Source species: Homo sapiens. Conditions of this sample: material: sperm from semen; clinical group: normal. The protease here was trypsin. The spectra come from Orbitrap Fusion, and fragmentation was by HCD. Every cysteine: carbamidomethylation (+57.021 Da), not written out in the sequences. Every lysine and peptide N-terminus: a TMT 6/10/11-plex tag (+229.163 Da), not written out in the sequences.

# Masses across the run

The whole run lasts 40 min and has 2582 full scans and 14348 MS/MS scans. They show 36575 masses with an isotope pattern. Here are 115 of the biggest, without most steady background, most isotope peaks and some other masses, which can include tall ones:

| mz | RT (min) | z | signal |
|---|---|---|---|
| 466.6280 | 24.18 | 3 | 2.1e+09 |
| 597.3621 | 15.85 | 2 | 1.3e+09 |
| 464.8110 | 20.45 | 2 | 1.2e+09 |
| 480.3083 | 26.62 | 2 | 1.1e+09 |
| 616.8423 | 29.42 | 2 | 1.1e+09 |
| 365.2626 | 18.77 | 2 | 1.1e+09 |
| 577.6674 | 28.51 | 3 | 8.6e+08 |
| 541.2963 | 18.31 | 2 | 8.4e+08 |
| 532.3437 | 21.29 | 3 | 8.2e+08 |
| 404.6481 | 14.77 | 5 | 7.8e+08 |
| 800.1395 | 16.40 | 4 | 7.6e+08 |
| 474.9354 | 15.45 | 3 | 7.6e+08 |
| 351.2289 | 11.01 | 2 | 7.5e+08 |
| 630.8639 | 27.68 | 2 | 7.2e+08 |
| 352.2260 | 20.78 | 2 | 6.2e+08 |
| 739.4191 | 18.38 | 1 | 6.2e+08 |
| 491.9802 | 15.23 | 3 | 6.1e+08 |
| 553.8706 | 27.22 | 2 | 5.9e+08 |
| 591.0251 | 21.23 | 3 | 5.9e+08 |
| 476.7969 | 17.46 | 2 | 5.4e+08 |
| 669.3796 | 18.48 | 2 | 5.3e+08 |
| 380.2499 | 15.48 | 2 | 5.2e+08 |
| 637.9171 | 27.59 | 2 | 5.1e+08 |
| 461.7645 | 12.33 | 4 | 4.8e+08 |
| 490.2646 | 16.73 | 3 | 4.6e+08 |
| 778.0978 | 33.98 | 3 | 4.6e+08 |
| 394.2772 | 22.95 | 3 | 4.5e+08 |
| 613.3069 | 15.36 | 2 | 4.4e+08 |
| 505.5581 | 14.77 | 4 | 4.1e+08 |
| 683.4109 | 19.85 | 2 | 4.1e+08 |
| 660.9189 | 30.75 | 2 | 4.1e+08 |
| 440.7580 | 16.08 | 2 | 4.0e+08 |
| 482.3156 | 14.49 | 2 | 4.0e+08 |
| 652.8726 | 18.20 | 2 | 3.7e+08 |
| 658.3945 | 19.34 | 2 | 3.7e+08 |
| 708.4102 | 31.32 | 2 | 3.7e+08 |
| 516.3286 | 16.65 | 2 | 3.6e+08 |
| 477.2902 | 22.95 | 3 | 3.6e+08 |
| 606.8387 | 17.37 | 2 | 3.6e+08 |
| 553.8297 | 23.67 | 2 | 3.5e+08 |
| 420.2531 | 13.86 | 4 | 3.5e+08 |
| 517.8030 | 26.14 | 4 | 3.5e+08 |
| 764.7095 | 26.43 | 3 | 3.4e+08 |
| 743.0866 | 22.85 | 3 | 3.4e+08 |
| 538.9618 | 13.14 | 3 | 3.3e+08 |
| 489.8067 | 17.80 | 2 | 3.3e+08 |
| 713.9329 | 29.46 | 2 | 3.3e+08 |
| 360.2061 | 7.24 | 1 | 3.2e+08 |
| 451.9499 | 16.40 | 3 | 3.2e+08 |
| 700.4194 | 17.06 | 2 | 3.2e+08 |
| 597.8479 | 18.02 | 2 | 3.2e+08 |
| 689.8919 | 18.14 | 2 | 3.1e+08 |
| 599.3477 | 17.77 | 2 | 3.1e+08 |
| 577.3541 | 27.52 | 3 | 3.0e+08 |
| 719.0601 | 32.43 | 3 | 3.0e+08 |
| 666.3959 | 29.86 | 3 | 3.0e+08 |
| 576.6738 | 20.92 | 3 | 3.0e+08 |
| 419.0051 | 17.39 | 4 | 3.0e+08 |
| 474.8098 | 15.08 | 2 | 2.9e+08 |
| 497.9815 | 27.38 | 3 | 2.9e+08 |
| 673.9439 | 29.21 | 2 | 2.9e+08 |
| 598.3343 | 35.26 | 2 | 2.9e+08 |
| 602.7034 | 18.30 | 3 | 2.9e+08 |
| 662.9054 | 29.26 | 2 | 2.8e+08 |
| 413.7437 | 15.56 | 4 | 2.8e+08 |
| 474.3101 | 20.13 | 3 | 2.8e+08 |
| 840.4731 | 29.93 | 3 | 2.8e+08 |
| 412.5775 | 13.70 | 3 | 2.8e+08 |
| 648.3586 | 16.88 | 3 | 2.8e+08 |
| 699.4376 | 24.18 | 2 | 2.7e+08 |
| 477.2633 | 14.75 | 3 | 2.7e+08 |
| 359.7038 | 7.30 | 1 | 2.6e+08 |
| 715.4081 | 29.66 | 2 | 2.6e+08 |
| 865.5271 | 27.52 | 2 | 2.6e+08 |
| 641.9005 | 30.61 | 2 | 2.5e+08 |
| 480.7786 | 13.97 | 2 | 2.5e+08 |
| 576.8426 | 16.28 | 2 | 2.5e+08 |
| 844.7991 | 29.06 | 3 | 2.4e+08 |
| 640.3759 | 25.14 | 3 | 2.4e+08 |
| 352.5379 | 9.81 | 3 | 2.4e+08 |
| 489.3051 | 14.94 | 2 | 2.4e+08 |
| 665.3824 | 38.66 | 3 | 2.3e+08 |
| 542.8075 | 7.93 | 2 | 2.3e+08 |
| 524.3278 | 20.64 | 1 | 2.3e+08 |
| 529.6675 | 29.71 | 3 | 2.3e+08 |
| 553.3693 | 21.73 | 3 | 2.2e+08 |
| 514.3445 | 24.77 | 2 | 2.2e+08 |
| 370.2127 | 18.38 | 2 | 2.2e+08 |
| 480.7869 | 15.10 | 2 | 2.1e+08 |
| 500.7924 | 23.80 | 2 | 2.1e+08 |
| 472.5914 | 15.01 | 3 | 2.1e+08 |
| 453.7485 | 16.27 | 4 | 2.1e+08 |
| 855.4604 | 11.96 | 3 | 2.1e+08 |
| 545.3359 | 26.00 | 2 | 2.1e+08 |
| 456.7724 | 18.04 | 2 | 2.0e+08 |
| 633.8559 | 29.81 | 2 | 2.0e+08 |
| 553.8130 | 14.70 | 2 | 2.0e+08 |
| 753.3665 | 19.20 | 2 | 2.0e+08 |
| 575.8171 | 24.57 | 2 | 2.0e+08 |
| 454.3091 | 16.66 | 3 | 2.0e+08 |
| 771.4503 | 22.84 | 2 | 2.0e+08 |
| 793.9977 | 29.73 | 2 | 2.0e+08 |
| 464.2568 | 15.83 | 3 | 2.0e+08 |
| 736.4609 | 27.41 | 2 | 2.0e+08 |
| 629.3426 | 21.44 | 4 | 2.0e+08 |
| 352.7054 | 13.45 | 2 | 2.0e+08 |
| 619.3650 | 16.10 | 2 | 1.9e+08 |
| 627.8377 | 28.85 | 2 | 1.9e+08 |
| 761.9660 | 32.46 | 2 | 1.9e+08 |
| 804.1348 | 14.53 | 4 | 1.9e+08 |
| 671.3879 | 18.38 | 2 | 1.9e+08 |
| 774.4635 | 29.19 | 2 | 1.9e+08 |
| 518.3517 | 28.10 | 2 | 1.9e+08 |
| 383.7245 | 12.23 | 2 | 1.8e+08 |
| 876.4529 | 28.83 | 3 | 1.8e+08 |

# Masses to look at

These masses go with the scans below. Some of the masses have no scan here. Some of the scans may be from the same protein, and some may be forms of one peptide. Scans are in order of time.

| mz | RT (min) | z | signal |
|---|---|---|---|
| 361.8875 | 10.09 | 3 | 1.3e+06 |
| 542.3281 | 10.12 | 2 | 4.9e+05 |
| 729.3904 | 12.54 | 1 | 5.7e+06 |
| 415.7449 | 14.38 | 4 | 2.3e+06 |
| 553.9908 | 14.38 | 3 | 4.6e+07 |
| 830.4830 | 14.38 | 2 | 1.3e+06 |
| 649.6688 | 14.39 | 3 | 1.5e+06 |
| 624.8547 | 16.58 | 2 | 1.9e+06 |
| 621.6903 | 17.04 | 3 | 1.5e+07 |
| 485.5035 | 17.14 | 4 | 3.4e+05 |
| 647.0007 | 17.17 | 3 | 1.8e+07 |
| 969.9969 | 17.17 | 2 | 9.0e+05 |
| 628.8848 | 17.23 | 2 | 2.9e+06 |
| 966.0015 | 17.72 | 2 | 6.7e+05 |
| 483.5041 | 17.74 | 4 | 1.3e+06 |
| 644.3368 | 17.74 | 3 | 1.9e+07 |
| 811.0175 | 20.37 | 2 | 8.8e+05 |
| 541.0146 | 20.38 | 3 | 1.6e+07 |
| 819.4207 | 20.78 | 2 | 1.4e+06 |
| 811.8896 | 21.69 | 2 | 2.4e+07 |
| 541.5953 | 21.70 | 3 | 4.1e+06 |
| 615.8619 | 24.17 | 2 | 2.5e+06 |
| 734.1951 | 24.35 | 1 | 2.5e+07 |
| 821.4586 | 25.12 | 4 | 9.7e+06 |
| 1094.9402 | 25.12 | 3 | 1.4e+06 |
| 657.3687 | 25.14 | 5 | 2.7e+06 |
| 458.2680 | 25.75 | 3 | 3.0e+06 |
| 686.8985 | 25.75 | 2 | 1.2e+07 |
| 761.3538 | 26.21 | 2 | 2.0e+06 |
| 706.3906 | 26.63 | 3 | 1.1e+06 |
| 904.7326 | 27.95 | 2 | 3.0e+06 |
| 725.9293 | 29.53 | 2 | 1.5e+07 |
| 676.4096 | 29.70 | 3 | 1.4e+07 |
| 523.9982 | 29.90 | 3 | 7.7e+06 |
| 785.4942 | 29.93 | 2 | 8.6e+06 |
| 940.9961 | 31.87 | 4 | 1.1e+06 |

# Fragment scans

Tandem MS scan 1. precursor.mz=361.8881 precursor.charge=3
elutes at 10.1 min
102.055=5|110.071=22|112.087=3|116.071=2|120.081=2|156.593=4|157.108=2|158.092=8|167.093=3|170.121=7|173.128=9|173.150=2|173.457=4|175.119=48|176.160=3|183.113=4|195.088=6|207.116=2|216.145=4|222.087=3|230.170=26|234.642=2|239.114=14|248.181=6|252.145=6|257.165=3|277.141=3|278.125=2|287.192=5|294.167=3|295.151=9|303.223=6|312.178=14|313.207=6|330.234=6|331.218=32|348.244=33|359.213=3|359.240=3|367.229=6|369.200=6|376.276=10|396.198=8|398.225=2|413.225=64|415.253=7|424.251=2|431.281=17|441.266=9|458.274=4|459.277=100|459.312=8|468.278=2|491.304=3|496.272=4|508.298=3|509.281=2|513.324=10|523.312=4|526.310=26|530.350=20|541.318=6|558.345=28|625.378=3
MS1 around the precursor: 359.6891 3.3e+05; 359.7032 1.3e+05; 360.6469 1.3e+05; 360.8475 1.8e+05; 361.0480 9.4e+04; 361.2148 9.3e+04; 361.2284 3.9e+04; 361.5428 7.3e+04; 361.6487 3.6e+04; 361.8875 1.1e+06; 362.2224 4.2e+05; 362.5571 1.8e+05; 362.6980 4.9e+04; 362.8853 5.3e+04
Proposed peptides: {"TQVITHR": "99%"}
From: Leucine-rich repeat transmembrane protein CCDC168 (CCDC168, Q8NDH2)
Identified fragments: 175.12: y1; 312.18: y2; 156.59: y2(2+); 413.23: y3; 207.12: y3(2+); 526.31: y4; 625.38: y5; 331.22: b1; 459.28: b2; 558.35: b3; 157.11: y1-H2O; 158.09: y1-NH3; 294.17: y2-H2O; 295.15: y2-NH3; 396.20: y3-NH3; 508.30: y4-H2O; 509.28: y4-NH3; 441.27: b2-H2O; 541.32: b3-NH3; 303.22: a1; 431.28: a2; 530.35: a3; 239.11: internal TH; 110.07: imm(H); 112.09: imm(R-NH3); 230.17: tag ion

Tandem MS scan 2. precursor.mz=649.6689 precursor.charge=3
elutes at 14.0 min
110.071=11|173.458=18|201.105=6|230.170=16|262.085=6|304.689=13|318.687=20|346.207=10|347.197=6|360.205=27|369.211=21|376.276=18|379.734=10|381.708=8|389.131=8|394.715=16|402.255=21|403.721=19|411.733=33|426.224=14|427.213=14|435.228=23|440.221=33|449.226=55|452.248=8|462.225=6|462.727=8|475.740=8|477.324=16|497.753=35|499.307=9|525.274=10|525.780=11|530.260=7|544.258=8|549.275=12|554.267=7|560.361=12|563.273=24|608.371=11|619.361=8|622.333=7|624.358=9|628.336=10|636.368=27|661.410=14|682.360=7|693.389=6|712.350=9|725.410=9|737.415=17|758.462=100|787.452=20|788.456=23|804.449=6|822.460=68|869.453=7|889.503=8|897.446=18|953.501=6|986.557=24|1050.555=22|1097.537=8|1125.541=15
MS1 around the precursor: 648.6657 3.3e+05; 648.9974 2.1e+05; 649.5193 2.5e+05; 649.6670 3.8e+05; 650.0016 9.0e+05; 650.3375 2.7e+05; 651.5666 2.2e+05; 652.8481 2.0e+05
Proposed peptides: {"TAPHTCPMPTM[Oxidation]TK": "99%"}
From: IQ domain-containing protein N (IQCN, Q9H0B3)
Identified fragments: 376.28: y1; 477.32: y2; 624.36: y3; 725.41: y4; 822.46: y5; 411.73: y5(2+); 953.50: y6; 1050.56: y7; 525.78: y7(2+); 402.26: b2; 499.31: b3; 636.37: b4; 318.69: b4(2+); 737.42: b5; 369.21: b5(2+); 897.45: b6; 449.23: b6(2+); 497.75: b7(2+); 1125.54: b8; 563.27: b8(2+); 560.36: y3-CH4SO; 661.41: y4-CH4SO; 758.46: y5-CH4SO; 804.45: y5-H2O; 379.73: y5-CH4SO(2+); 889.50: y6-CH4SO; 986.56: y7-CH4SO; 360.21: b5-H2O(2+); 440.22: b6-H2O(2+); 554.27: b8-H2O(2+); 608.37: a4; 869.45: a6; 1097.54: a8; 628.34: prec-CH4SO(3+); 262.09: internal TC; 389.13: internal CPM; 110.07: imm(H); 230.17: tag ion

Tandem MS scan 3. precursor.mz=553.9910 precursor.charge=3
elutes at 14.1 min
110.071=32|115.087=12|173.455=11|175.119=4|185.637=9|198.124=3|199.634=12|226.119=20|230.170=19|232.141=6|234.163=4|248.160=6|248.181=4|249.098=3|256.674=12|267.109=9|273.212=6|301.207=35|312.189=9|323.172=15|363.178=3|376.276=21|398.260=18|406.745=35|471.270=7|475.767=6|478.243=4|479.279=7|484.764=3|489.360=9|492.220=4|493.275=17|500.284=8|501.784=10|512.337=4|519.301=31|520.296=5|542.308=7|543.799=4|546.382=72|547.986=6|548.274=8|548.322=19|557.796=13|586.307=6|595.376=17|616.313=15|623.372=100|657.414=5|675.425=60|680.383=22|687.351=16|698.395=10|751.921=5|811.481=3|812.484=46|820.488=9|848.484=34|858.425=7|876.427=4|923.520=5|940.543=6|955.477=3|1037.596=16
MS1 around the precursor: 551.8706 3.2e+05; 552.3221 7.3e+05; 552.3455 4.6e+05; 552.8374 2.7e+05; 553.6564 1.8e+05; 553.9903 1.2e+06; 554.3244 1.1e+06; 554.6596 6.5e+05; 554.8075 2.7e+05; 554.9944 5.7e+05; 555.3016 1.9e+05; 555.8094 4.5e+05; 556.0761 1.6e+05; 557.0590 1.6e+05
Proposed peptides: {"APPQPQHEGLK": "99%"}
From: IQ domain-containing protein N (IQCN, Q9H0B3)
Identified fragments: 376.28: y1; 489.36: y2; 546.38: y3; 675.43: y4; 812.48: y5; 406.75: y5(2+); 940.54: y6; 1037.60: y7; 519.30: y7(2+); 680.38: y10(2+); 301.21: b1; 398.26: b2; 623.37: b4; 848.48: b6; 493.28: b7(2+); 557.80: b8(2+); 586.31: b9(2+); 657.41: y4-H2O; 923.52: y6-NH3; 484.76: b7-NH3(2+); 273.21: a1; 595.38: a4; 820.49: a6; 547.99: prec-H2O(3+); 198.12: internal PQ-CO; 226.12: internal PQ; 249.10: internal HE-H2O; 267.11: internal HE; 323.17: internal PPQ; 363.18: internal PQH; 492.22: internal PQHE; 110.07: imm(H); 230.17: tag ion

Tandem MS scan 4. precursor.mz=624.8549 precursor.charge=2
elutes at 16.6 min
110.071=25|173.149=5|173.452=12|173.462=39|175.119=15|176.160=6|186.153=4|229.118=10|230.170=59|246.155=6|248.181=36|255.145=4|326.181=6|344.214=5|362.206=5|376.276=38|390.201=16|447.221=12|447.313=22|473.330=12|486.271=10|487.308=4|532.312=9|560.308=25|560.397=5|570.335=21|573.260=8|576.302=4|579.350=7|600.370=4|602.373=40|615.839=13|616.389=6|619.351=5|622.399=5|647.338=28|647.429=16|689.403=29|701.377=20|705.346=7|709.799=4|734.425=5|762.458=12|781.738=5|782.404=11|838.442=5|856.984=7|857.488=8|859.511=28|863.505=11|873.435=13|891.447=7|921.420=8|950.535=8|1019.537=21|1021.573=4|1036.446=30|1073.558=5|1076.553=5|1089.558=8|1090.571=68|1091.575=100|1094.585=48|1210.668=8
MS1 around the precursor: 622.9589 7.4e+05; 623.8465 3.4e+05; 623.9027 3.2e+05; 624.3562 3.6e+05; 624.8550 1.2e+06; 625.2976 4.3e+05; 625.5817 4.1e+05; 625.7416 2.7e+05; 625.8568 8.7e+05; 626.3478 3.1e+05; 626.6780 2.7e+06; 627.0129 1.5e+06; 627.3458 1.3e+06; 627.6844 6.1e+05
Proposed peptides: {"CGLSPEK": "98%"}
From: Aldehyde oxidase (AOX1, Q06278)
Identified fragments: 376.28: y1; 602.37: y3; 689.40: y4; 859.51: y6; 390.20: b1; 447.22: b2; 560.31: b3; 647.34: b4; 873.44: b6; 487.31: y2-H2O; 362.21: a1; 532.31: a3; 230.17: tag ion

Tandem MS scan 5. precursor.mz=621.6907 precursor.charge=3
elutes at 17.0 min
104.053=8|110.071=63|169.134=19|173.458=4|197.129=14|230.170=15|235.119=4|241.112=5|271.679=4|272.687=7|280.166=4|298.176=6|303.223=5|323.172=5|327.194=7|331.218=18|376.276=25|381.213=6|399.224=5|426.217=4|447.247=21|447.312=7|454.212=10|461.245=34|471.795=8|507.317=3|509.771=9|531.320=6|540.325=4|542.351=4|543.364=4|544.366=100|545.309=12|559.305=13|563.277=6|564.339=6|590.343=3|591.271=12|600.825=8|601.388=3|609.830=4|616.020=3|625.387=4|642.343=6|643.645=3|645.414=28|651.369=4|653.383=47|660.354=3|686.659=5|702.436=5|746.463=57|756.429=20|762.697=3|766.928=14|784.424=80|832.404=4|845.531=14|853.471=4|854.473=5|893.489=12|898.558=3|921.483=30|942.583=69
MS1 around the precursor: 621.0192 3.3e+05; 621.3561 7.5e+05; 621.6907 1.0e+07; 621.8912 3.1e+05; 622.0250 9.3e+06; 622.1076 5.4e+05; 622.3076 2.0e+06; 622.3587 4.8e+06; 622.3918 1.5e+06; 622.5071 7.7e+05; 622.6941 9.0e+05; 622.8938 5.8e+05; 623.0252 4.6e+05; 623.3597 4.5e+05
Proposed peptides: {"TPPQMHPVTTPAK": "99%"}
From: IQ domain-containing protein N (IQCN, Q9H0B3)
Identified fragments: 376.28: y1; 447.31: y2; 544.37: y3; 272.69: y3(2+); 645.41: y4; 746.46: y5; 845.53: y6; 942.58: y7; 471.80: y7(2+); 540.33: y8(2+); 766.93: y12(2+); 331.22: b1; 653.38: b4; 784.42: b5; 921.48: b6; 461.25: b6(2+); 509.77: b7(2+); 559.31: b8(2+); 609.83: b9(2+); 660.35: b10(2+); 531.32: y8-H2O(2+); 507.32: b3-H2O; 600.83: b9-H2O(2+); 303.22: a1; 625.39: a4; 756.43: a5; 893.49: a6; 616.02: prec-NH3(3+); 169.13: internal PV-CO; 197.13: internal PV; 235.12: internal HP; 280.17: internal PVT-H2O; 298.18: internal PVT; 323.17: internal PPQ; 399.22: internal PVTT; 454.21: internal PPQM; 591.27: internal PPQMH; 104.05: imm(M); 110.07: imm(H); 230.17: tag ion

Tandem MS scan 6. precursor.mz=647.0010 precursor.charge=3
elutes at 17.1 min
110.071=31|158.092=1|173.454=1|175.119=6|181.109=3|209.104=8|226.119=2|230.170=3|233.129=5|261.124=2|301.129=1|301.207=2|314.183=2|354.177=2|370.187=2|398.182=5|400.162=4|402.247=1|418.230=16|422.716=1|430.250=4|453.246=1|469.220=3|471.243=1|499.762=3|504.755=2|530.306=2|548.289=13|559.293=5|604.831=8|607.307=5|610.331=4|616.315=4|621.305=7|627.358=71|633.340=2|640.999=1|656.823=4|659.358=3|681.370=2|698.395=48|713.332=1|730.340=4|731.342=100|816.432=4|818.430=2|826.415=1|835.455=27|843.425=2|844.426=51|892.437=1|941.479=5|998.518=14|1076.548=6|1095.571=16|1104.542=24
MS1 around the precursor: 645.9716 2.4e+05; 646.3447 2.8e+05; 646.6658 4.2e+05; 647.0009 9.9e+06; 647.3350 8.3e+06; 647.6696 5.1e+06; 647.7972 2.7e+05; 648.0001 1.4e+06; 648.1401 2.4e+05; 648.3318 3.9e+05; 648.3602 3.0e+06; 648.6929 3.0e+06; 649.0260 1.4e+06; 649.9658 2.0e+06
Proposed peptides: {"AEEGDIPYHAPQQVR": "99%"}
From: IQ domain-containing protein N (IQCN, Q9H0B3)
Identified fragments: 175.12: y1; 402.25: y3; 530.31: y4; 627.36: y5; 314.18: y5(2+); 698.40: y6; 835.46: y7; 418.23: y7(2+); 998.52: y8; 499.76: y8(2+); 1095.57: y9; 548.29: y9(2+); 604.83: y10(2+); 301.21: b1; 430.25: b2; 559.29: b3; 616.32: b4; 731.34: b5; 844.43: b6; 941.48: b7; 1104.54: b8; 621.31: b9(2+); 656.82: b10(2+); 158.09: y1-NH3; 610.33: y5-NH3; 681.37: y6-NH3; 818.43: y7-NH3; 713.33: b5-H2O; 826.42: b6-H2O; 816.43: a6; 1076.55: a8; 641.00: prec-H2O(3+); 181.11: internal HA-CO; 209.10: internal HA; 226.12: internal PQ; 233.13: internal PY-CO; 261.12: internal PY; 301.13: internal YH; 354.18: internal PQQ; 398.18: internal PYH; 453.25: internal PQQV; 469.22: internal PYHA; 110.07: imm(H); 230.17: tag ion

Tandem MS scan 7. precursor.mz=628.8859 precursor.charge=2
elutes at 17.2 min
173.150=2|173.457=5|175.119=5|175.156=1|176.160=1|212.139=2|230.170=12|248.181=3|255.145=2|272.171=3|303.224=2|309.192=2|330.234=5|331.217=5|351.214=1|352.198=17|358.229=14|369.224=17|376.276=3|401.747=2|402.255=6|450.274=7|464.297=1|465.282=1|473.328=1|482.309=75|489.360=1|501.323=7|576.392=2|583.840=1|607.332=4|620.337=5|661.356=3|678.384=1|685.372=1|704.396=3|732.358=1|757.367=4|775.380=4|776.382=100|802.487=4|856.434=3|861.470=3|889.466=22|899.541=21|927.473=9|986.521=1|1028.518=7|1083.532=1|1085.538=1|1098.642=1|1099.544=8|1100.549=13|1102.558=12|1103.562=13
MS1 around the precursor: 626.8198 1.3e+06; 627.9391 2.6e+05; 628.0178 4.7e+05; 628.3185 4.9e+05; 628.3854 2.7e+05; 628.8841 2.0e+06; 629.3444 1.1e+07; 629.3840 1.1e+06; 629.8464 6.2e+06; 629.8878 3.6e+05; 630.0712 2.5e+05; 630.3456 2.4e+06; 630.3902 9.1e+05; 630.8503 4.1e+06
Proposed peptides: {"QPPESLK": "90%"}
From: NADH dehydrogenase [ubiquinone] iron-sulfur protein 3, mitochondrial (NDUFS3, O75489)
Identified fragments: 376.28: y1; 489.36: y2; 576.39: y3; 802.49: y5; 401.75: y5(2+); 899.54: y6; 450.27: y6(2+); 358.23: b1; 330.23: a1; 230.17: tag ion
Likely also present: TAVCDIPPR, charge 2, m/z 629.34; its peaks: 175.12: y1; 272.17: y2; 369.22: y3; 402.26: b2; 482.31: y4; 501.32: b3; 661.36: b4; 757.37: y6; 776.38: b5; 856.43: y7; 889.47: b6; 927.47: y8; 986.52: b7

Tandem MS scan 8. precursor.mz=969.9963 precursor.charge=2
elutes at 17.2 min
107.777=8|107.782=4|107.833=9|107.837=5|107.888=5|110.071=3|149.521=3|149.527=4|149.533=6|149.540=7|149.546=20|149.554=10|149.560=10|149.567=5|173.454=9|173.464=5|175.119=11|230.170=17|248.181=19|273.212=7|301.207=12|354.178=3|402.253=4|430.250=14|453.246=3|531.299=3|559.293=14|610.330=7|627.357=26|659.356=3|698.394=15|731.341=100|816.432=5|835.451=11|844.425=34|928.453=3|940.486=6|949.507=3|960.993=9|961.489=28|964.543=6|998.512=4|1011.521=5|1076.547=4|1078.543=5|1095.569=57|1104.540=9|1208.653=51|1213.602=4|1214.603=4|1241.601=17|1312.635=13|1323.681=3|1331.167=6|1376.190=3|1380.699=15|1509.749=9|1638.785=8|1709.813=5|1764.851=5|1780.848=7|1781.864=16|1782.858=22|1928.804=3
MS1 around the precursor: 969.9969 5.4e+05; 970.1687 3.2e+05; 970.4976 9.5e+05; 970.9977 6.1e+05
The same neutral mass as scan 6, in a different charge state and at about the same time. The peaks in common include that scan's b6, b8, y1, y5, y6, y7, y8 and y9.
Proposed peptides: {"AEEGDIPYHAPQQVR": "99%"}
From: IQ domain-containing protein N (IQCN, Q9H0B3)
Identified fragments: 175.12: y1; 627.36: y5; 698.39: y6; 835.45: y7; 998.51: y8; 1095.57: y9; 1208.65: y10; 1323.68: y11; 1380.70: y12; 1509.75: y13; 1638.79: y14; 301.21: b1; 430.25: b2; 559.29: b3; 731.34: b5; 844.43: b6; 1104.54: b8; 1241.60: b9; 1312.64: b10; 610.33: y5-NH3; 1078.54: y9-NH3; 273.21: a1; 531.30: a3; 816.43: a6; 1076.55: a8; 1213.60: a9; 960.99: prec-H2O(2+); 961.49: prec-NH3(2+); 354.18: internal PQQ; 453.25: internal PQQV; 110.07: imm(H); 230.17: tag ion; 1214.60: a9 iso1

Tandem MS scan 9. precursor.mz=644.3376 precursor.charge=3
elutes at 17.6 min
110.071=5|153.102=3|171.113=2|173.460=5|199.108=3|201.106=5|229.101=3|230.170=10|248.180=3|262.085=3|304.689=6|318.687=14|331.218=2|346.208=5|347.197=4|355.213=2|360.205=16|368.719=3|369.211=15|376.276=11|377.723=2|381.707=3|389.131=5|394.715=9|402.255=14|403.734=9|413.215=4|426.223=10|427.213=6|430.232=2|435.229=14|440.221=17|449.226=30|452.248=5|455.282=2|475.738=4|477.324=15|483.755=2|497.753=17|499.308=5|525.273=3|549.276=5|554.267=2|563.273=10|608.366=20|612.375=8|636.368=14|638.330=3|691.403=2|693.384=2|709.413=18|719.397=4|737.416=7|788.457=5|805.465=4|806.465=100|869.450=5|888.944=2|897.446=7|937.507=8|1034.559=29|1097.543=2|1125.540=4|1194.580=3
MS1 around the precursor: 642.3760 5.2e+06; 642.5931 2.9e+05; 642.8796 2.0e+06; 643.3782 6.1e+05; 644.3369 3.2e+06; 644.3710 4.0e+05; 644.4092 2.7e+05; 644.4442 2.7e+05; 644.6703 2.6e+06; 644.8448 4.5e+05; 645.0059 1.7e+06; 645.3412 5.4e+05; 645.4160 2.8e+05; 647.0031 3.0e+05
Compared with scan 2, the neutral mass is about 15.99 Da lighter. The peaks in common include scan 2's b5(2+), b6, b6(2+), b7(2+), b8, b8(2+), y1 and y2. Shifted by that mass, divided by the ion's charge: scan 2's y3 to 608.37, y4 to 709.41, y5 to 806.47, y5(2+) to 403.73, y6 to 937.51.
Proposed peptides: {"TAPHTCPMPTMTK": "99%"}
From: IQ domain-containing protein N (IQCN, Q9H0B3)
Identified fragments: 376.28: y1; 477.32: y2; 608.37: y3; 304.69: y3(2+); 709.41: y4; 355.21: y4(2+); 806.47: y5; 403.73: y5(2+); 937.51: y6; 1034.56: y7; 1194.58: y8; 331.22: b1; 402.26: b2; 499.31: b3; 636.37: b4; 318.69: b4(2+); 737.42: b5; 369.21: b5(2+); 897.45: b6; 449.23: b6(2+); 497.75: b7(2+); 1125.54: b8; 563.27: b8(2+); 691.40: y4-H2O; 346.21: y4-H2O(2+); 788.46: y5-H2O; 719.40: b5-H2O; 360.21: b5-H2O(2+); 440.22: b6-H2O(2+); 554.27: b8-H2O(2+); 869.45: a6; 1097.54: a8; 638.33: prec-H2O(3+); 171.11: internal PT-CO; 199.11: internal PT; 201.11: internal PM-CO; 229.10: internal PM; 262.09: internal TC; 389.13: internal CPM; 110.07: imm(H); 230.17: tag ion

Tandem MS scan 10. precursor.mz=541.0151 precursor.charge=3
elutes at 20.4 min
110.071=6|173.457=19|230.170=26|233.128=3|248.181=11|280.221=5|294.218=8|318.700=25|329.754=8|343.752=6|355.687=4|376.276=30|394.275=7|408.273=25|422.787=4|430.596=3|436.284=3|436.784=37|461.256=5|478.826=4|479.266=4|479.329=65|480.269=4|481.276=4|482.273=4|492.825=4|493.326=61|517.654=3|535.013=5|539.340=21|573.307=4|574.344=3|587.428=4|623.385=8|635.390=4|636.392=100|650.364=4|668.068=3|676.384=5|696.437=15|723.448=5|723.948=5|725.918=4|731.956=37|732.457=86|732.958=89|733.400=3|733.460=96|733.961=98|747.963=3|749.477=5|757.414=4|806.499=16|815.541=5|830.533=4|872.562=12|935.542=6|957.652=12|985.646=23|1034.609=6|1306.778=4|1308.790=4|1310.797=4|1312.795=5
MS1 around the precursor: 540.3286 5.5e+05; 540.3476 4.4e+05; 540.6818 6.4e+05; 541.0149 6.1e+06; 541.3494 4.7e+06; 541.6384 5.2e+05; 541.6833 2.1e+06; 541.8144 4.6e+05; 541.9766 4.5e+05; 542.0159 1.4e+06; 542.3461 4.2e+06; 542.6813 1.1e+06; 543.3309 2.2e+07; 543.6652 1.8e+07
Proposed peptides: {"KVEGLPYK": "99%"}
From: Cilia- and flagella-associated protein 107 (CFAP107, Q8N1D5)
Identified fragments: 376.28: y1; 539.34: y2; 636.39: y3; 318.70: y3(2+); 749.48: y4; 806.50: y5; 935.54: y6; 1034.61: y7; 587.43: b1; 294.22: b1(2+); 343.75: b2(2+); 815.54: b3; 408.27: b3(2+); 872.56: b4; 436.78: b4(2+); 985.65: b5; 493.33: b5(2+); 623.39: b7(2+); 732.46: y4-NH3; 957.65: a5; 535.01: prec-H2O(3+); 230.17: tag ion

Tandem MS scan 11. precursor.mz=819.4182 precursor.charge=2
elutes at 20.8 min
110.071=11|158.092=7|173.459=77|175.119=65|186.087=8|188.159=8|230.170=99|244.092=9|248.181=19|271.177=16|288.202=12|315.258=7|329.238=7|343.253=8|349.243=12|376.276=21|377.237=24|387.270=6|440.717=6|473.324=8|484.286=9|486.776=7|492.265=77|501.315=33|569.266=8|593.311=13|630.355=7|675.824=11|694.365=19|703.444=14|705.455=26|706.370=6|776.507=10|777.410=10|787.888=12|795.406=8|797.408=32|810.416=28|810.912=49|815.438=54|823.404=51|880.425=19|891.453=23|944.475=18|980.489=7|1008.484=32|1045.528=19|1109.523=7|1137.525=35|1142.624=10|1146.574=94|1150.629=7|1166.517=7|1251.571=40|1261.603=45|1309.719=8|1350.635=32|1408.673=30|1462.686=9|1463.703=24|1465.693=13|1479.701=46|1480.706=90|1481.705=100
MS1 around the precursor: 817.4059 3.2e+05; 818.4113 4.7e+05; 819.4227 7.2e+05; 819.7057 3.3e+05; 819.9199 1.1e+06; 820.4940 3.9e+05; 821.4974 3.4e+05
Proposed peptides: {"FDTTEGQENVIR": "99%"}
From: Leucine-rich repeat transmembrane protein CCDC168 (CCDC168, Q8NDH2)
Identified fragments: 175.12: y1; 288.20: y2; 387.27: y3; 501.32: y4; 630.36: y5; 815.44: y7; 944.48: y8; 1045.53: y9; 1146.57: y10; 1261.60: y11; 377.24: b1; 492.27: b2; 593.31: b3; 694.37: b4; 823.40: b5; 880.43: b6; 1008.48: b7; 1137.53: b8; 1251.57: b9; 1350.64: b10; 158.09: y1-NH3; 271.18: y2-NH3; 484.29: y4-NH3; 349.24: a1; 795.41: a5; 980.49: a7; 1109.52: a8; 810.42: prec-H2O(2+); 810.91: prec-NH3(2+); 186.09: internal GQ; 244.09: internal EN; 230.17: tag ion

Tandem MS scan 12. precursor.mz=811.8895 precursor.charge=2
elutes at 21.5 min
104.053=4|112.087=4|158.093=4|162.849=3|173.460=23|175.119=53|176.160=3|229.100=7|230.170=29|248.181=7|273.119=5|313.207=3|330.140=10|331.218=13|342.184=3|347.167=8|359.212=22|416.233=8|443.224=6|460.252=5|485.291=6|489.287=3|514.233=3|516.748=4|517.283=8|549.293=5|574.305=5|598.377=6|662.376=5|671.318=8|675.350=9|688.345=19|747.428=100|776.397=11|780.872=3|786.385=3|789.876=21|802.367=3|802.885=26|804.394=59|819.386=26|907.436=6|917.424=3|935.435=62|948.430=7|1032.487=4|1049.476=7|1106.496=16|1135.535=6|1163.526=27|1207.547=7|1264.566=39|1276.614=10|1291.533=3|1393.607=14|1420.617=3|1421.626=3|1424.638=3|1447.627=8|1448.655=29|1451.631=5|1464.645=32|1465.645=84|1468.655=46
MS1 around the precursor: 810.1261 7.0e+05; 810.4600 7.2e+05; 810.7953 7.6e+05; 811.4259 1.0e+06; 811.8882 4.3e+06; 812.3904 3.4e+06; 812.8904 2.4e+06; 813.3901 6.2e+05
Proposed peptides: {"EGTGTEMPMIGDR": "99%"}
From: Peptidyl-prolyl cis-trans isomerase FKBP4 (FKBP4, Q02790)
Identified fragments: 175.12: y1; 347.17: y3; 460.25: y4; 688.35: y6; 819.39: y7; 948.43: y8; 1049.48: y9; 1106.50: y10; 1207.55: y11; 1264.57: y12; 359.21: b1; 416.23: b2; 517.28: b3; 574.31: b4; 675.35: b5; 804.39: b6; 935.44: b7; 1032.49: b8; 1163.53: b9; 1276.61: b10; 1448.66: b12; 158.09: y1-NH3; 273.12: y2-NH3; 330.14: y3-NH3; 443.22: y4-NH3; 671.32: y6-NH3; 786.39: b6-H2O; 917.42: b7-H2O; 331.22: a1; 489.29: a3; 776.40: a6; 907.44: a7; 1135.54: a9; 802.89: prec-H2O(2+); 229.10: internal MP; 342.18: internal PMI; 514.23: internal PMIGD; 104.05: imm(M); 112.09: imm(R-NH3); 230.17: tag ion

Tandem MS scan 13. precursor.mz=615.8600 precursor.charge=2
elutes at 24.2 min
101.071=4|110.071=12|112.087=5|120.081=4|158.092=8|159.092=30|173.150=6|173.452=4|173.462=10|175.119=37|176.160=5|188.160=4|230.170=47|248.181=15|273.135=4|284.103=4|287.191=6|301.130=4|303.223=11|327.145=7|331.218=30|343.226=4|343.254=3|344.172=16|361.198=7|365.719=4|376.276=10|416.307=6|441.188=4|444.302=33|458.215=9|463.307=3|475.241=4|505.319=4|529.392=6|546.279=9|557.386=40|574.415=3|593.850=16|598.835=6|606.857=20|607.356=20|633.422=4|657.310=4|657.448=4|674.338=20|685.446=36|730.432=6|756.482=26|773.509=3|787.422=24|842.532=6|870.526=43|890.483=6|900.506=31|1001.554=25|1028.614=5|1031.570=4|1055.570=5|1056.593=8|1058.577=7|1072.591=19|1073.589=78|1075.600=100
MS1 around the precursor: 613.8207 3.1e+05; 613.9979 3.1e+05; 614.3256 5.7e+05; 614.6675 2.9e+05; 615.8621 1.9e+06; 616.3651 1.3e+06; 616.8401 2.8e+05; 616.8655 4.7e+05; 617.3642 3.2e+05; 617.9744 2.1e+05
Proposed peptides: {"TLIQANWR": "99%"}
From: IQ domain-containing protein N (IQCN, Q9H0B3)
Identified fragments: 175.12: y1; 361.20: y2; 475.24: y3; 546.28: y4; 674.34: y5; 787.42: y6; 900.51: y7; 331.22: b1; 444.30: b2; 557.39: b3; 685.45: b4; 756.48: b5; 870.53: b6; 158.09: y1-NH3; 344.17: y2-NH3; 458.22: y3-NH3; 657.31: y5-NH3; 303.22: a1; 416.31: a2; 529.39: a3; 657.45: a4; 842.53: a6; 606.86: prec-H2O(2+); 273.14: internal NW-CO; 301.13: internal NW; 101.07: imm(Q); 112.09: imm(R-NH3); 159.09: imm(W); 230.17: tag ion; 607.36: prec-H2O(2+) iso1

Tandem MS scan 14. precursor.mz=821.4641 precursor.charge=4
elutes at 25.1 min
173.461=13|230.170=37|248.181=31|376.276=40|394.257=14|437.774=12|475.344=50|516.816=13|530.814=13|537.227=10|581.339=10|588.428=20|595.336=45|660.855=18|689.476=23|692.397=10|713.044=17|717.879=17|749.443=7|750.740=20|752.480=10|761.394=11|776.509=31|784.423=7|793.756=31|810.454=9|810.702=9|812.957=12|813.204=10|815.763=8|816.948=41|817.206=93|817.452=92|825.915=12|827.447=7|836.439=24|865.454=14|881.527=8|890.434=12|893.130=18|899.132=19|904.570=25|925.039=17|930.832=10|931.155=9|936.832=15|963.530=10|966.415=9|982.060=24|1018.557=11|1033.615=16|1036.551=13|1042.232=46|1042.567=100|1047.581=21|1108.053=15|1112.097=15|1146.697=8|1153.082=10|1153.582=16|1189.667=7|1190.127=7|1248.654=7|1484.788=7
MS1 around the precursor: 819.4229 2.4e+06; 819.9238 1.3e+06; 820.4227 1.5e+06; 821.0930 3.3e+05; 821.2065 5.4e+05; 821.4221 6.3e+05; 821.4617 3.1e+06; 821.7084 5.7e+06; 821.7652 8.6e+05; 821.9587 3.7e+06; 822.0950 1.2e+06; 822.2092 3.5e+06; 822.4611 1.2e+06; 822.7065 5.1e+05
Proposed peptides: {"AKESWEMNSEEKLEQSTIVK": "90%"}
From: Peptidyl-prolyl cis-trans isomerase FKBP4 (FKBP4, Q02790)
Identified fragments: 376.28: y1; 475.34: y2; 588.43: y3; 689.48: y4; 776.51: y5; 904.57: y6; 1033.62: y7; 1146.70: y8; 752.48: y9(2+); 881.53: y11(2+); 925.04: y12(2+); 982.06: y13(2+); 1047.58: y14(2+); 1112.10: y15(2+); 1248.65: y17(2+); 394.26: b3(2+); 437.77: b4(2+); 530.81: b5(2+); 1189.67: b6; 595.34: b6(2+); 660.86: b7(2+); 717.88: b8(2+); 761.39: b9(2+); 825.92: b10(2+); 890.43: b11(2+); 713.04: b12(3+); 750.74: b13(3+); 1190.13: b14(2+); 793.76: b14(3+); 836.44: b15(3+); 865.45: b16(3+); 899.13: b17(3+); 936.83: b18(3+); 816.95: prec-H2O(4+); 817.21: prec-NH3(4+); 230.17: tag ion; 817.45: prec-NH3(4+) iso1

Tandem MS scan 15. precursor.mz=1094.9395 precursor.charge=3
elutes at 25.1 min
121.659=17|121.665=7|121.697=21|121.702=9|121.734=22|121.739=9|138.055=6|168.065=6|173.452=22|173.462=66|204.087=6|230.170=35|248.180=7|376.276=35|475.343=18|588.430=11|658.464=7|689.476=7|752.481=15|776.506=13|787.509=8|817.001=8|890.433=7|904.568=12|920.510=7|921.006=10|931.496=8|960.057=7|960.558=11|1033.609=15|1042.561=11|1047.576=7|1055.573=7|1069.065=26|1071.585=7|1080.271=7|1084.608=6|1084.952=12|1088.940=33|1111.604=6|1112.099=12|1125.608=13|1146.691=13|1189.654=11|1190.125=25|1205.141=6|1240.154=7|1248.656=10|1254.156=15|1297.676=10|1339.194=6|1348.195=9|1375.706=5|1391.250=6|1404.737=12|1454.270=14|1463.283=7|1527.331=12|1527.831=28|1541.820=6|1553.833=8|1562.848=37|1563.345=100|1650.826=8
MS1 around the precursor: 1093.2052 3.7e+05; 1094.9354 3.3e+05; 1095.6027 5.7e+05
Same neutral mass as scan 14, in a different charge state and at about the same time. The peaks in common include scan 14's y5, y6, y7, y8, y9(2+), y14(2+), y15(2+) and y17(2+).
Proposed peptides: {"AKESWEMNSEEKLEQSTIVK": "99%"}
From: Peptidyl-prolyl cis-trans isomerase FKBP4 (FKBP4, Q02790)
Identified fragments: 376.28: y1; 475.34: y2; 588.43: y3; 689.48: y4; 776.51: y5; 904.57: y6; 1033.61: y7; 1146.69: y8; 752.48: y9(2+); 817.00: y10(2+); 1047.58: y14(2+); 1112.10: y15(2+); 1205.14: y16(2+); 1248.66: y17(2+); 658.46: b2; 787.51: b3; 1189.65: b6; 1650.83: b10; 890.43: b11(2+); 1069.07: b12(2+); 1125.61: b13(2+); 1190.13: b14(2+); 1254.16: b15(2+); 1297.68: b16(2+); 1348.20: b17(2+); 1404.74: b18(2+); 1454.27: b19(2+); 1240.15: y17-NH3(2+); 1339.19: b17-H2O(2+); 1088.94: prec-H2O(3+); 230.17: tag ion

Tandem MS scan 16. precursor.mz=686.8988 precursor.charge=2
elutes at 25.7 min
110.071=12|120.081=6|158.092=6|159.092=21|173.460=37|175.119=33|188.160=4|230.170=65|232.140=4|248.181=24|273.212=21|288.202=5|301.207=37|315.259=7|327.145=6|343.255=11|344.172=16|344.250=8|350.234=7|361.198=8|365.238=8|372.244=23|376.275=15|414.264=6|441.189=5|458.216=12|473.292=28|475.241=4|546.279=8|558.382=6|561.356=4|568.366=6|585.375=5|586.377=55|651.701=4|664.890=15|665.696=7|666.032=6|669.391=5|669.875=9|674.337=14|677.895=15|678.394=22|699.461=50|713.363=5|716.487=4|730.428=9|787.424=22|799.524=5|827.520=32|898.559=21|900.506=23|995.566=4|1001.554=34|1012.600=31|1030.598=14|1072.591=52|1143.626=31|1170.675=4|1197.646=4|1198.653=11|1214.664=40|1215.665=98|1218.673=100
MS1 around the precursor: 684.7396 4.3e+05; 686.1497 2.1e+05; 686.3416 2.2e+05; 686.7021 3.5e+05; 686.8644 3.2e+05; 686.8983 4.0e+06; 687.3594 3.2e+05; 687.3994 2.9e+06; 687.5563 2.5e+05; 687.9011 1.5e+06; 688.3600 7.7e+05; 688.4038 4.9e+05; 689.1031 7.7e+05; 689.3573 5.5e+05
Relative to scan 13, the neutral mass is about 142.08 Da heavier. The peaks in common include scan 13's y1, y2, y3, y4, y5, y6 and y7. Shifted by that mass: scan 13's b1 to 473.29 (b3 here), b2 to 586.38 (b4 here), b3 to 699.46 (b5 here), b4 to 827.52 (b6 here), b5 to 898.56 (b7 here).
Proposed peptides: {"AATLIQANWR": "99%"}
From: IQ domain-containing protein N (IQCN, Q9H0B3)
Identified fragments: 175.12: y1; 361.20: y2; 475.24: y3; 546.28: y4; 674.34: y5; 787.42: y6; 900.51: y7; 1001.55: y8; 1072.59: y9; 301.21: b1; 372.24: b2; 473.29: b3; 586.38: b4; 699.46: b5; 827.52: b6; 898.56: b7; 1012.60: b8; 158.09: y1-NH3; 344.17: y2-NH3; 458.22: y3-NH3; 568.37: b4-H2O; 995.57: b8-NH3; 273.21: a1; 344.25: a2; 558.38: a4; 799.52: a6; 677.90: prec-H2O(2+); 159.09: imm(W); 230.17: tag ion; 678.39: prec-H2O(2+) iso1

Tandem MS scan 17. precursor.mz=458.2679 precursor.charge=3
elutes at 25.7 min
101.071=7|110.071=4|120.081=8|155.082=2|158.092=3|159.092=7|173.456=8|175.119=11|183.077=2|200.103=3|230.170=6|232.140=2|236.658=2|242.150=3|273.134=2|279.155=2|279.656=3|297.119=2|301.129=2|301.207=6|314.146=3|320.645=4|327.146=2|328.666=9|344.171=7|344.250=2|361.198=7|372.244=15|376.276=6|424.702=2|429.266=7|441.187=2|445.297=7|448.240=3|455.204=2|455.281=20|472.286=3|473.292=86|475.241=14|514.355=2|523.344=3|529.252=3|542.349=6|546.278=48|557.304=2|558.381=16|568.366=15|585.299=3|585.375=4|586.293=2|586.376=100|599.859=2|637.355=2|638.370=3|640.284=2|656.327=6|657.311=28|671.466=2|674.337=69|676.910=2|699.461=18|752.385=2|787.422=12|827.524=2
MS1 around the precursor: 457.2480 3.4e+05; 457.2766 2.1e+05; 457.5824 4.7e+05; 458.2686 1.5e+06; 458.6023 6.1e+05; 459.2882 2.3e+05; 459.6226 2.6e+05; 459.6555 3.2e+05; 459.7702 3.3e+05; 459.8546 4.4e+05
The same neutral mass as scan 16, in a different charge state and at about the same time. Shared peaks include that scan's b5, b6, y1, y2, y3, y4, y5 and y6.
Proposed peptides: {"AATLIQANWR": "99%"}
From: IQ domain-containing protein N (IQCN, Q9H0B3)
Identified fragments: 175.12: y1; 361.20: y2; 475.24: y3; 546.28: y4; 674.34: y5; 787.42: y6; 301.21: b1; 372.24: b2; 473.29: b3; 586.38: b4; 699.46: b5; 827.52: b6; 158.09: y1-NH3; 344.17: y2-NH3; 529.25: y4-NH3; 657.31: y5-NH3; 455.28: b3-H2O; 568.37: b4-H2O; 344.25: a2; 445.30: a3; 558.38: a4; 671.47: a5; 200.10: internal QA; 242.15: internal IQ; 273.13: internal NW-CO; 301.13: internal NW; 314.15: internal QAN; 101.07: imm(Q); 159.09: imm(W); 230.17: tag ion

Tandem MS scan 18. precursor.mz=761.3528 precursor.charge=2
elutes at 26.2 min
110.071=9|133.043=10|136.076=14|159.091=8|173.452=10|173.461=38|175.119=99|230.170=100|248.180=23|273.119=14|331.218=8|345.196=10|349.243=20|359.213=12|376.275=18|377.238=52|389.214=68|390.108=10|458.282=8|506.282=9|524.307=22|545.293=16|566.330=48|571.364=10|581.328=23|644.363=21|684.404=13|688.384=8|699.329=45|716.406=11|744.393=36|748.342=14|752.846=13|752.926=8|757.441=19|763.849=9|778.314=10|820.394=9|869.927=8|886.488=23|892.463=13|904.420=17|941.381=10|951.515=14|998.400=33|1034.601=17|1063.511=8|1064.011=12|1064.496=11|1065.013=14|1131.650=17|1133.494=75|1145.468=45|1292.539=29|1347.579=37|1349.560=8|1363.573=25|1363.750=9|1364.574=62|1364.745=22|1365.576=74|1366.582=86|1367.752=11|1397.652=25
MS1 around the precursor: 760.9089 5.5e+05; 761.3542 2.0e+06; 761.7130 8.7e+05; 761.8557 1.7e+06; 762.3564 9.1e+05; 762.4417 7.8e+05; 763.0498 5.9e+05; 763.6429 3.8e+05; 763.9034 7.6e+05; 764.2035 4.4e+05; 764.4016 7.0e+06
Proposed peptides: {"FFGYCNDVDR": "99%"}
From: COX assembly mitochondrial protein 2 homolog (CMC2, Q9NRP2)
Identified fragments: 175.12: y1; 389.21: y3; 778.31: y6; 941.38: y7; 998.40: y8; 1145.47: y9; 377.24: b1; 524.31: b2; 581.33: b3; 744.39: b4; 904.42: b5; 1133.49: b7; 1347.58: b9; 273.12: y2-NH3; 349.24: a1; 752.85: prec-NH3(2+); 390.11: internal CND; 133.04: imm(C(cam)); 136.08: imm(Y); 230.17: tag ion

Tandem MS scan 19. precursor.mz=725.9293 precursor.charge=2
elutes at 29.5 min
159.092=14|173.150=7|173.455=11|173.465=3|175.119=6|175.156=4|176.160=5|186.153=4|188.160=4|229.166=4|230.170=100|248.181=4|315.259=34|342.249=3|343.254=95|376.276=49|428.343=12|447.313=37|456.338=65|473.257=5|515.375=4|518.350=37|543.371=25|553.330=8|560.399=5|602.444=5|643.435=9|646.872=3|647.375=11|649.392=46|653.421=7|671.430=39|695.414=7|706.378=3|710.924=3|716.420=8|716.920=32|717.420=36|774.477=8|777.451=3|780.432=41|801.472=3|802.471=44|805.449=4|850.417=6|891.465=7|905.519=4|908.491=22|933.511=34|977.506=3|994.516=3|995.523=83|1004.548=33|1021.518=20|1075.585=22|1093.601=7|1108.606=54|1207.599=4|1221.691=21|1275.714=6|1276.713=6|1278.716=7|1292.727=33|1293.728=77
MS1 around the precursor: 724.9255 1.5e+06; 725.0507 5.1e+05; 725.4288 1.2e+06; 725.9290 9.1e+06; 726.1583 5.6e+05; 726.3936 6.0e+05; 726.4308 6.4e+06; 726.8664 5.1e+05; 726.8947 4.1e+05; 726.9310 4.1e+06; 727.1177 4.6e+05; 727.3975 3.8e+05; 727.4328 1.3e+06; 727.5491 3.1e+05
Proposed peptides: {"LISQMMAAK": "99%"}
From: IQ domain-containing protein N (IQCN, Q9H0B3)
Identified fragments: 376.28: y1; 447.31: y2; 518.35: y3; 649.39: y4; 780.43: y5; 908.49: y6; 995.52: y7; 1108.61: y8; 343.25: b1; 456.34: b2; 543.37: b3; 671.43: b4; 802.47: b5; 933.51: b6; 1004.55: b7; 1075.59: b8; 891.47: y6-NH3; 977.51: y7-H2O; 653.42: b4-H2O; 315.26: a1; 428.34: a2; 515.38: a3; 643.44: a4; 774.48: a5; 905.52: a6; 716.92: prec-H2O(2+); 717.42: prec-NH3(2+); 230.17: tag ion

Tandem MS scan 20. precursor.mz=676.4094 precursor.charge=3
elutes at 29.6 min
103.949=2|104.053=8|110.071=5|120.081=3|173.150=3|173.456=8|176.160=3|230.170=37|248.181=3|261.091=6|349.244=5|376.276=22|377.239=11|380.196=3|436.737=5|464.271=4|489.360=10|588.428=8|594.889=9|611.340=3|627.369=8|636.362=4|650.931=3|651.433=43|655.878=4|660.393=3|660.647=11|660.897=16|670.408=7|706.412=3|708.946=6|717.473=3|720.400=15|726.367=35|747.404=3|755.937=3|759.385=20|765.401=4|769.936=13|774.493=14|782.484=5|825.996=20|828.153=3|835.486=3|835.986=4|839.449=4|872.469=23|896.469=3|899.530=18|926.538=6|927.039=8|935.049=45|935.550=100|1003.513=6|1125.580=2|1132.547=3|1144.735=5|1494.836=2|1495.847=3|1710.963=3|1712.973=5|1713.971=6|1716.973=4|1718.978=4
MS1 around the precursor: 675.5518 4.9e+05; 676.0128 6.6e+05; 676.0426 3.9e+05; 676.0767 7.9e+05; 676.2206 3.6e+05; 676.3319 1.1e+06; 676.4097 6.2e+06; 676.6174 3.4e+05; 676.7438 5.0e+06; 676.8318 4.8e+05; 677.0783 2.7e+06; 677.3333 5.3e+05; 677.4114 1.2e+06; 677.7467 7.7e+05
Proposed peptides: {"FSFDLGKGEVIK": "99%"}
From: Peptidyl-prolyl cis-trans isomerase FKBP4 (FKBP4, Q02790)
Identified fragments: 376.28: y1; 489.36: y2; 588.43: y3; 717.47: y4; 774.49: y5; 594.89: y7(2+); 651.43: y8(2+); 708.95: y9(2+); 782.48: y10(2+); 826.00: y11(2+); 377.24: b1; 464.27: b2; 611.34: b3; 726.37: b4; 839.45: b5; 896.47: b6; 627.37: b7(2+); 655.88: b8(2+); 720.40: b9(2+); 769.94: b10(2+); 349.24: a1; 670.41: prec-H2O(3+); 120.08: imm(F); 230.17: tag ion

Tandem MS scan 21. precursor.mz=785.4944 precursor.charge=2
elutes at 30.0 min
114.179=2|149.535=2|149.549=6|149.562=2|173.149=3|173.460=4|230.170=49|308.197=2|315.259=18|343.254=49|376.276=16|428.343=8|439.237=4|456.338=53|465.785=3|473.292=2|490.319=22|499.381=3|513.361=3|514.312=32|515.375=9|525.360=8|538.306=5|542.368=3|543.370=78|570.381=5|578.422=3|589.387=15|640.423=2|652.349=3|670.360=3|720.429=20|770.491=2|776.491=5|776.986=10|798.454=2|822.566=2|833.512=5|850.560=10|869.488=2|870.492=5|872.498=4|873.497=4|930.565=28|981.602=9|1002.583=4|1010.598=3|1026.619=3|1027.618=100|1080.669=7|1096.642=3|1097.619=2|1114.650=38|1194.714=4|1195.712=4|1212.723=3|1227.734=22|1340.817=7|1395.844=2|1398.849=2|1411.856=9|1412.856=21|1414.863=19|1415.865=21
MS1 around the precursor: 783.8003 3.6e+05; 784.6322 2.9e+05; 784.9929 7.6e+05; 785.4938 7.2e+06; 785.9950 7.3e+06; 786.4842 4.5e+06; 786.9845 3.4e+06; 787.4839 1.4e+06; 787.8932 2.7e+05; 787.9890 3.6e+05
Proposed peptides: {"LLSPPIMVNK": "99%"}
From: IQ domain-containing protein N (IQCN, Q9H0B3)
Identified fragments: 376.28: y1; 490.32: y2; 589.39: y3; 720.43: y4; 833.51: y5; 930.57: y6; 465.79: y6(2+); 1027.62: y7; 514.31: y7(2+); 1114.65: y8; 1227.73: y9; 343.25: b1; 456.34: b2; 543.37: b3; 640.42: b4; 850.56: b6; 981.60: b7; 1080.67: b8; 1194.71: b9; 473.29: y2-NH3; 1010.60: y7-NH3; 1096.64: y8-H2O; 1097.62: y8-NH3; 525.36: b3-H2O; 315.26: a1; 428.34: a2; 515.38: a3; 822.57: a6; 776.49: prec-H2O(2+); 776.99: prec-NH3(2+); 308.20: internal PPI; 439.24: internal PPIM; 538.31: internal PPIMV; 652.35: internal PPIMVN; 230.17: tag ion; 1195.71: b9 iso1

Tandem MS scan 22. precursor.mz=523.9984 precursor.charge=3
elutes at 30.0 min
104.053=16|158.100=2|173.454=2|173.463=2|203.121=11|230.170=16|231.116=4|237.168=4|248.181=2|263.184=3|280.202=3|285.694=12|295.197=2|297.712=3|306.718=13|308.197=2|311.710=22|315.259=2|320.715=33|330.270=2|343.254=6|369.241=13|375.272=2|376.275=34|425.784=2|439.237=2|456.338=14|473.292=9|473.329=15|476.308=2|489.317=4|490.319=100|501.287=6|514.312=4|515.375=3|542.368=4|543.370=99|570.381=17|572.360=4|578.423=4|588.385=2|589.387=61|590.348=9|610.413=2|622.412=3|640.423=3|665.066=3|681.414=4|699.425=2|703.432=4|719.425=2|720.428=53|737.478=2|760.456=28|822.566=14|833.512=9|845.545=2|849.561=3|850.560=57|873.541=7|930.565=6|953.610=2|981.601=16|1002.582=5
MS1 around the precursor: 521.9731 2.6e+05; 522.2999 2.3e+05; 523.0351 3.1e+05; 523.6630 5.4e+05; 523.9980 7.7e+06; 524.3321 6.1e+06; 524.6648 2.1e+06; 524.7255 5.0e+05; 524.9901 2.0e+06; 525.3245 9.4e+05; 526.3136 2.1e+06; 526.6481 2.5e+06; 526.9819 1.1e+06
The same neutral mass as scan 21, at another charge and at about the same time. Recurring here: that scan's b7, y1, y2, y3, y4, y5, y6 and y7(2+).
Proposed peptides: {"LLSPPIMVNK": "99%"}
From: IQ domain-containing protein N (IQCN, Q9H0B3)
Identified fragments: 376.28: y1; 490.32: y2; 589.39: y3; 295.20: y3(2+); 720.43: y4; 833.51: y5; 930.57: y6; 514.31: y7(2+); 343.25: b1; 456.34: b2; 543.37: b3; 640.42: b4; 737.48: b5; 850.56: b6; 981.60: b7; 473.29: y2-NH3; 572.36: y3-NH3; 622.41: b4-H2O; 315.26: a1; 515.38: a3; 822.57: a6; 953.61: a7; 203.12: internal MV-CO; 231.12: internal MV; 308.20: internal PPI; 439.24: internal PPIM; 104.05: imm(M); 230.17: tag ion

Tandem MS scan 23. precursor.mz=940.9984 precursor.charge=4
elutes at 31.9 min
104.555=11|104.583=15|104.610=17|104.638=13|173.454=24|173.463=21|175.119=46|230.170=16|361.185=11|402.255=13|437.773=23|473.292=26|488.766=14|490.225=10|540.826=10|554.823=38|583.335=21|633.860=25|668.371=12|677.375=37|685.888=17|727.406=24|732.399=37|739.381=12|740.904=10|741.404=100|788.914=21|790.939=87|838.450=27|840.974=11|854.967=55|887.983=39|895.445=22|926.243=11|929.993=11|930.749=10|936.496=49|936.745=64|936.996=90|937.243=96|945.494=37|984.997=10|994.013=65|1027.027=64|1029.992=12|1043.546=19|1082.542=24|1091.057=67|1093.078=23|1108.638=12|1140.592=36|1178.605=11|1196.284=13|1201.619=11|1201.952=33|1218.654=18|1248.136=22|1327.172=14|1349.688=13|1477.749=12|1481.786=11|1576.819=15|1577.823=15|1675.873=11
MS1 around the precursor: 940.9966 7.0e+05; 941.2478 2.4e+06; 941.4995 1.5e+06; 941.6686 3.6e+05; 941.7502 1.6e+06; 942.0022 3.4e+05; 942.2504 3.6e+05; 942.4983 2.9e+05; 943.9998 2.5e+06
Proposed peptides: {"SKEAAYGTSQVQYDVVVQMLEKEEADR": "99%"}
From: RIB43A-like with coiled-coils protein 1 (RIBC1, Q8N443)
Identified fragments: 175.12: y1; 361.19: y3; 490.23: y4; 488.77: y6(2+); 1218.65: y8; 1349.69: y9; 1477.75: y10; 739.38: y10(2+); 1576.82: y11; 788.91: y11(2+); 838.45: y12(2+); 887.98: y13(2+); 945.49: y14(2+); 1027.03: y15(2+); 1091.06: y16(2+); 1140.59: y17(2+); 1248.14: y19(2+); 1327.17: y21(2+); 402.26: b3(2+); 437.77: b4(2+); 473.29: b5(2+); 1108.64: b6; 554.82: b6(2+); 583.34: b7(2+); 633.86: b8(2+); 677.38: b9(2+); 741.40: b10(2+); 790.94: b11(2+); 854.97: b12(2+); 936.50: b13(2+); 994.01: b14(2+); 1043.55: b15(2+); 1093.08: b16(2+); 1196.28: b26(3+); 1201.62: y8-NH3; 1082.54: y16-NH3(2+); 668.37: b9-H2O(2+); 732.40: b10-H2O(2+); 936.75: prec-NH3(4+); 230.17: tag ion; 937.00: prec-NH3(4+) iso1; 937.24: prec-NH3(4+) iso2; 1577.82: y11 iso1

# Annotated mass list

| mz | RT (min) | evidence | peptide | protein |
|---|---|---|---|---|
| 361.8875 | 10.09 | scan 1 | TQVITHR | CCDC168 |
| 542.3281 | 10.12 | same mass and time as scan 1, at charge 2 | TQVITHR | CCDC168 |
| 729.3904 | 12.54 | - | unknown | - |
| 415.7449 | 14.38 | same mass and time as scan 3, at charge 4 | APPQPQHEGLK | IQCN |
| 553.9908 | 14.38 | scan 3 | APPQPQHEGLK | IQCN |
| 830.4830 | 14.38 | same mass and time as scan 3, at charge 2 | APPQPQHEGLK | IQCN |
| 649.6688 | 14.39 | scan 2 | TAPHTCPMPTM[Oxidation]TK | IQCN |
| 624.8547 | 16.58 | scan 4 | CGLSPEK | AOX1 |
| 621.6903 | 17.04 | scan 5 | TPPQMHPVTTPAK | IQCN |
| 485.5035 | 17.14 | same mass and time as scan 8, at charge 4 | AEEGDIPYHAPQQVR | IQCN |
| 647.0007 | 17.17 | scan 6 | AEEGDIPYHAPQQVR | IQCN |
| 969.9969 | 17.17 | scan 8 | AEEGDIPYHAPQQVR | IQCN |
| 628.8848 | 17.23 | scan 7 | QPPESLK | NDUFS3 |
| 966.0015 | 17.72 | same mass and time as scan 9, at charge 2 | TAPHTCPMPTMTK | IQCN |
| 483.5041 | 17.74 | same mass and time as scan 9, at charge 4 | TAPHTCPMPTMTK | IQCN |
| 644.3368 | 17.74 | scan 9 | TAPHTCPMPTMTK | IQCN |
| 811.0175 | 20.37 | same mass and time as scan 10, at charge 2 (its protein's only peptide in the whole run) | KVEGLPYK | CFAP107 (rests on one peptide) |
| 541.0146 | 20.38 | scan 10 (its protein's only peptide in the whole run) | KVEGLPYK | CFAP107 (rests on one peptide) |
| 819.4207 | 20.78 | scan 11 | FDTTEGQENVIR | CCDC168 |
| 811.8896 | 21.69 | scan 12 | EGTGTEMPMIGDR | FKBP4 |
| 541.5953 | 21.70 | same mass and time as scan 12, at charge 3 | EGTGTEMPMIGDR | FKBP4 |
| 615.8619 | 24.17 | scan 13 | TLIQANWR | IQCN |
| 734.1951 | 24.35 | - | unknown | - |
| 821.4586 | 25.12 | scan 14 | AKESWEMNSEEKLEQSTIVK | FKBP4 |
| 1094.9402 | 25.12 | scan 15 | AKESWEMNSEEKLEQSTIVK | FKBP4 |
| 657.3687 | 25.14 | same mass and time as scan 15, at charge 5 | AKESWEMNSEEKLEQSTIVK | FKBP4 |
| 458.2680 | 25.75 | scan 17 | AATLIQANWR | IQCN |
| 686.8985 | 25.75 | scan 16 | AATLIQANWR | IQCN |
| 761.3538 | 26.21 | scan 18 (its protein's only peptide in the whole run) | FFGYCNDVDR | CMC2 (rests on one peptide) |
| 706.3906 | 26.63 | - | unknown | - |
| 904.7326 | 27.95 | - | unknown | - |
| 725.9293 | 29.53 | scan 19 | LISQMMAAK | IQCN |
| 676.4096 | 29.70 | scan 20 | FSFDLGKGEVIK | FKBP4 |
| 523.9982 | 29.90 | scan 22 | LLSPPIMVNK | IQCN |
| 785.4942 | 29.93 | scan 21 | LLSPPIMVNK | IQCN |
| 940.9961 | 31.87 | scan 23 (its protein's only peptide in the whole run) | SKEAAYGTSQVQYDVVVQMLEKEEADR | RIBC1 (rests on one peptide) |

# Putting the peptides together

- Scans 1 and 11: 2 peptides of Leucine-rich repeat transmembrane protein CCDC168 (CCDC168, Q8NDH2). These scans cover residues 5085-5096 and 6022-6028 of its 7081 residues.
- Scans 2, 3, 5, 6, 8, 9, 13, 16, 17, 19, 21 and 22: 8 peptides of IQ domain-containing protein N (IQCN, Q9H0B3). These scans cover residues 50-60, 106-115, 123-131, 158-172, 181-190, 390-402 and 453-465 of its 1180 residues.
- Scans 12, 14, 15 and 20: 3 peptides of Peptidyl-prolyl cis-trans isomerase FKBP4 (FKBP4, Q02790). These scans cover residues 40-52, 77-88 and 255-274 of its 459 residues.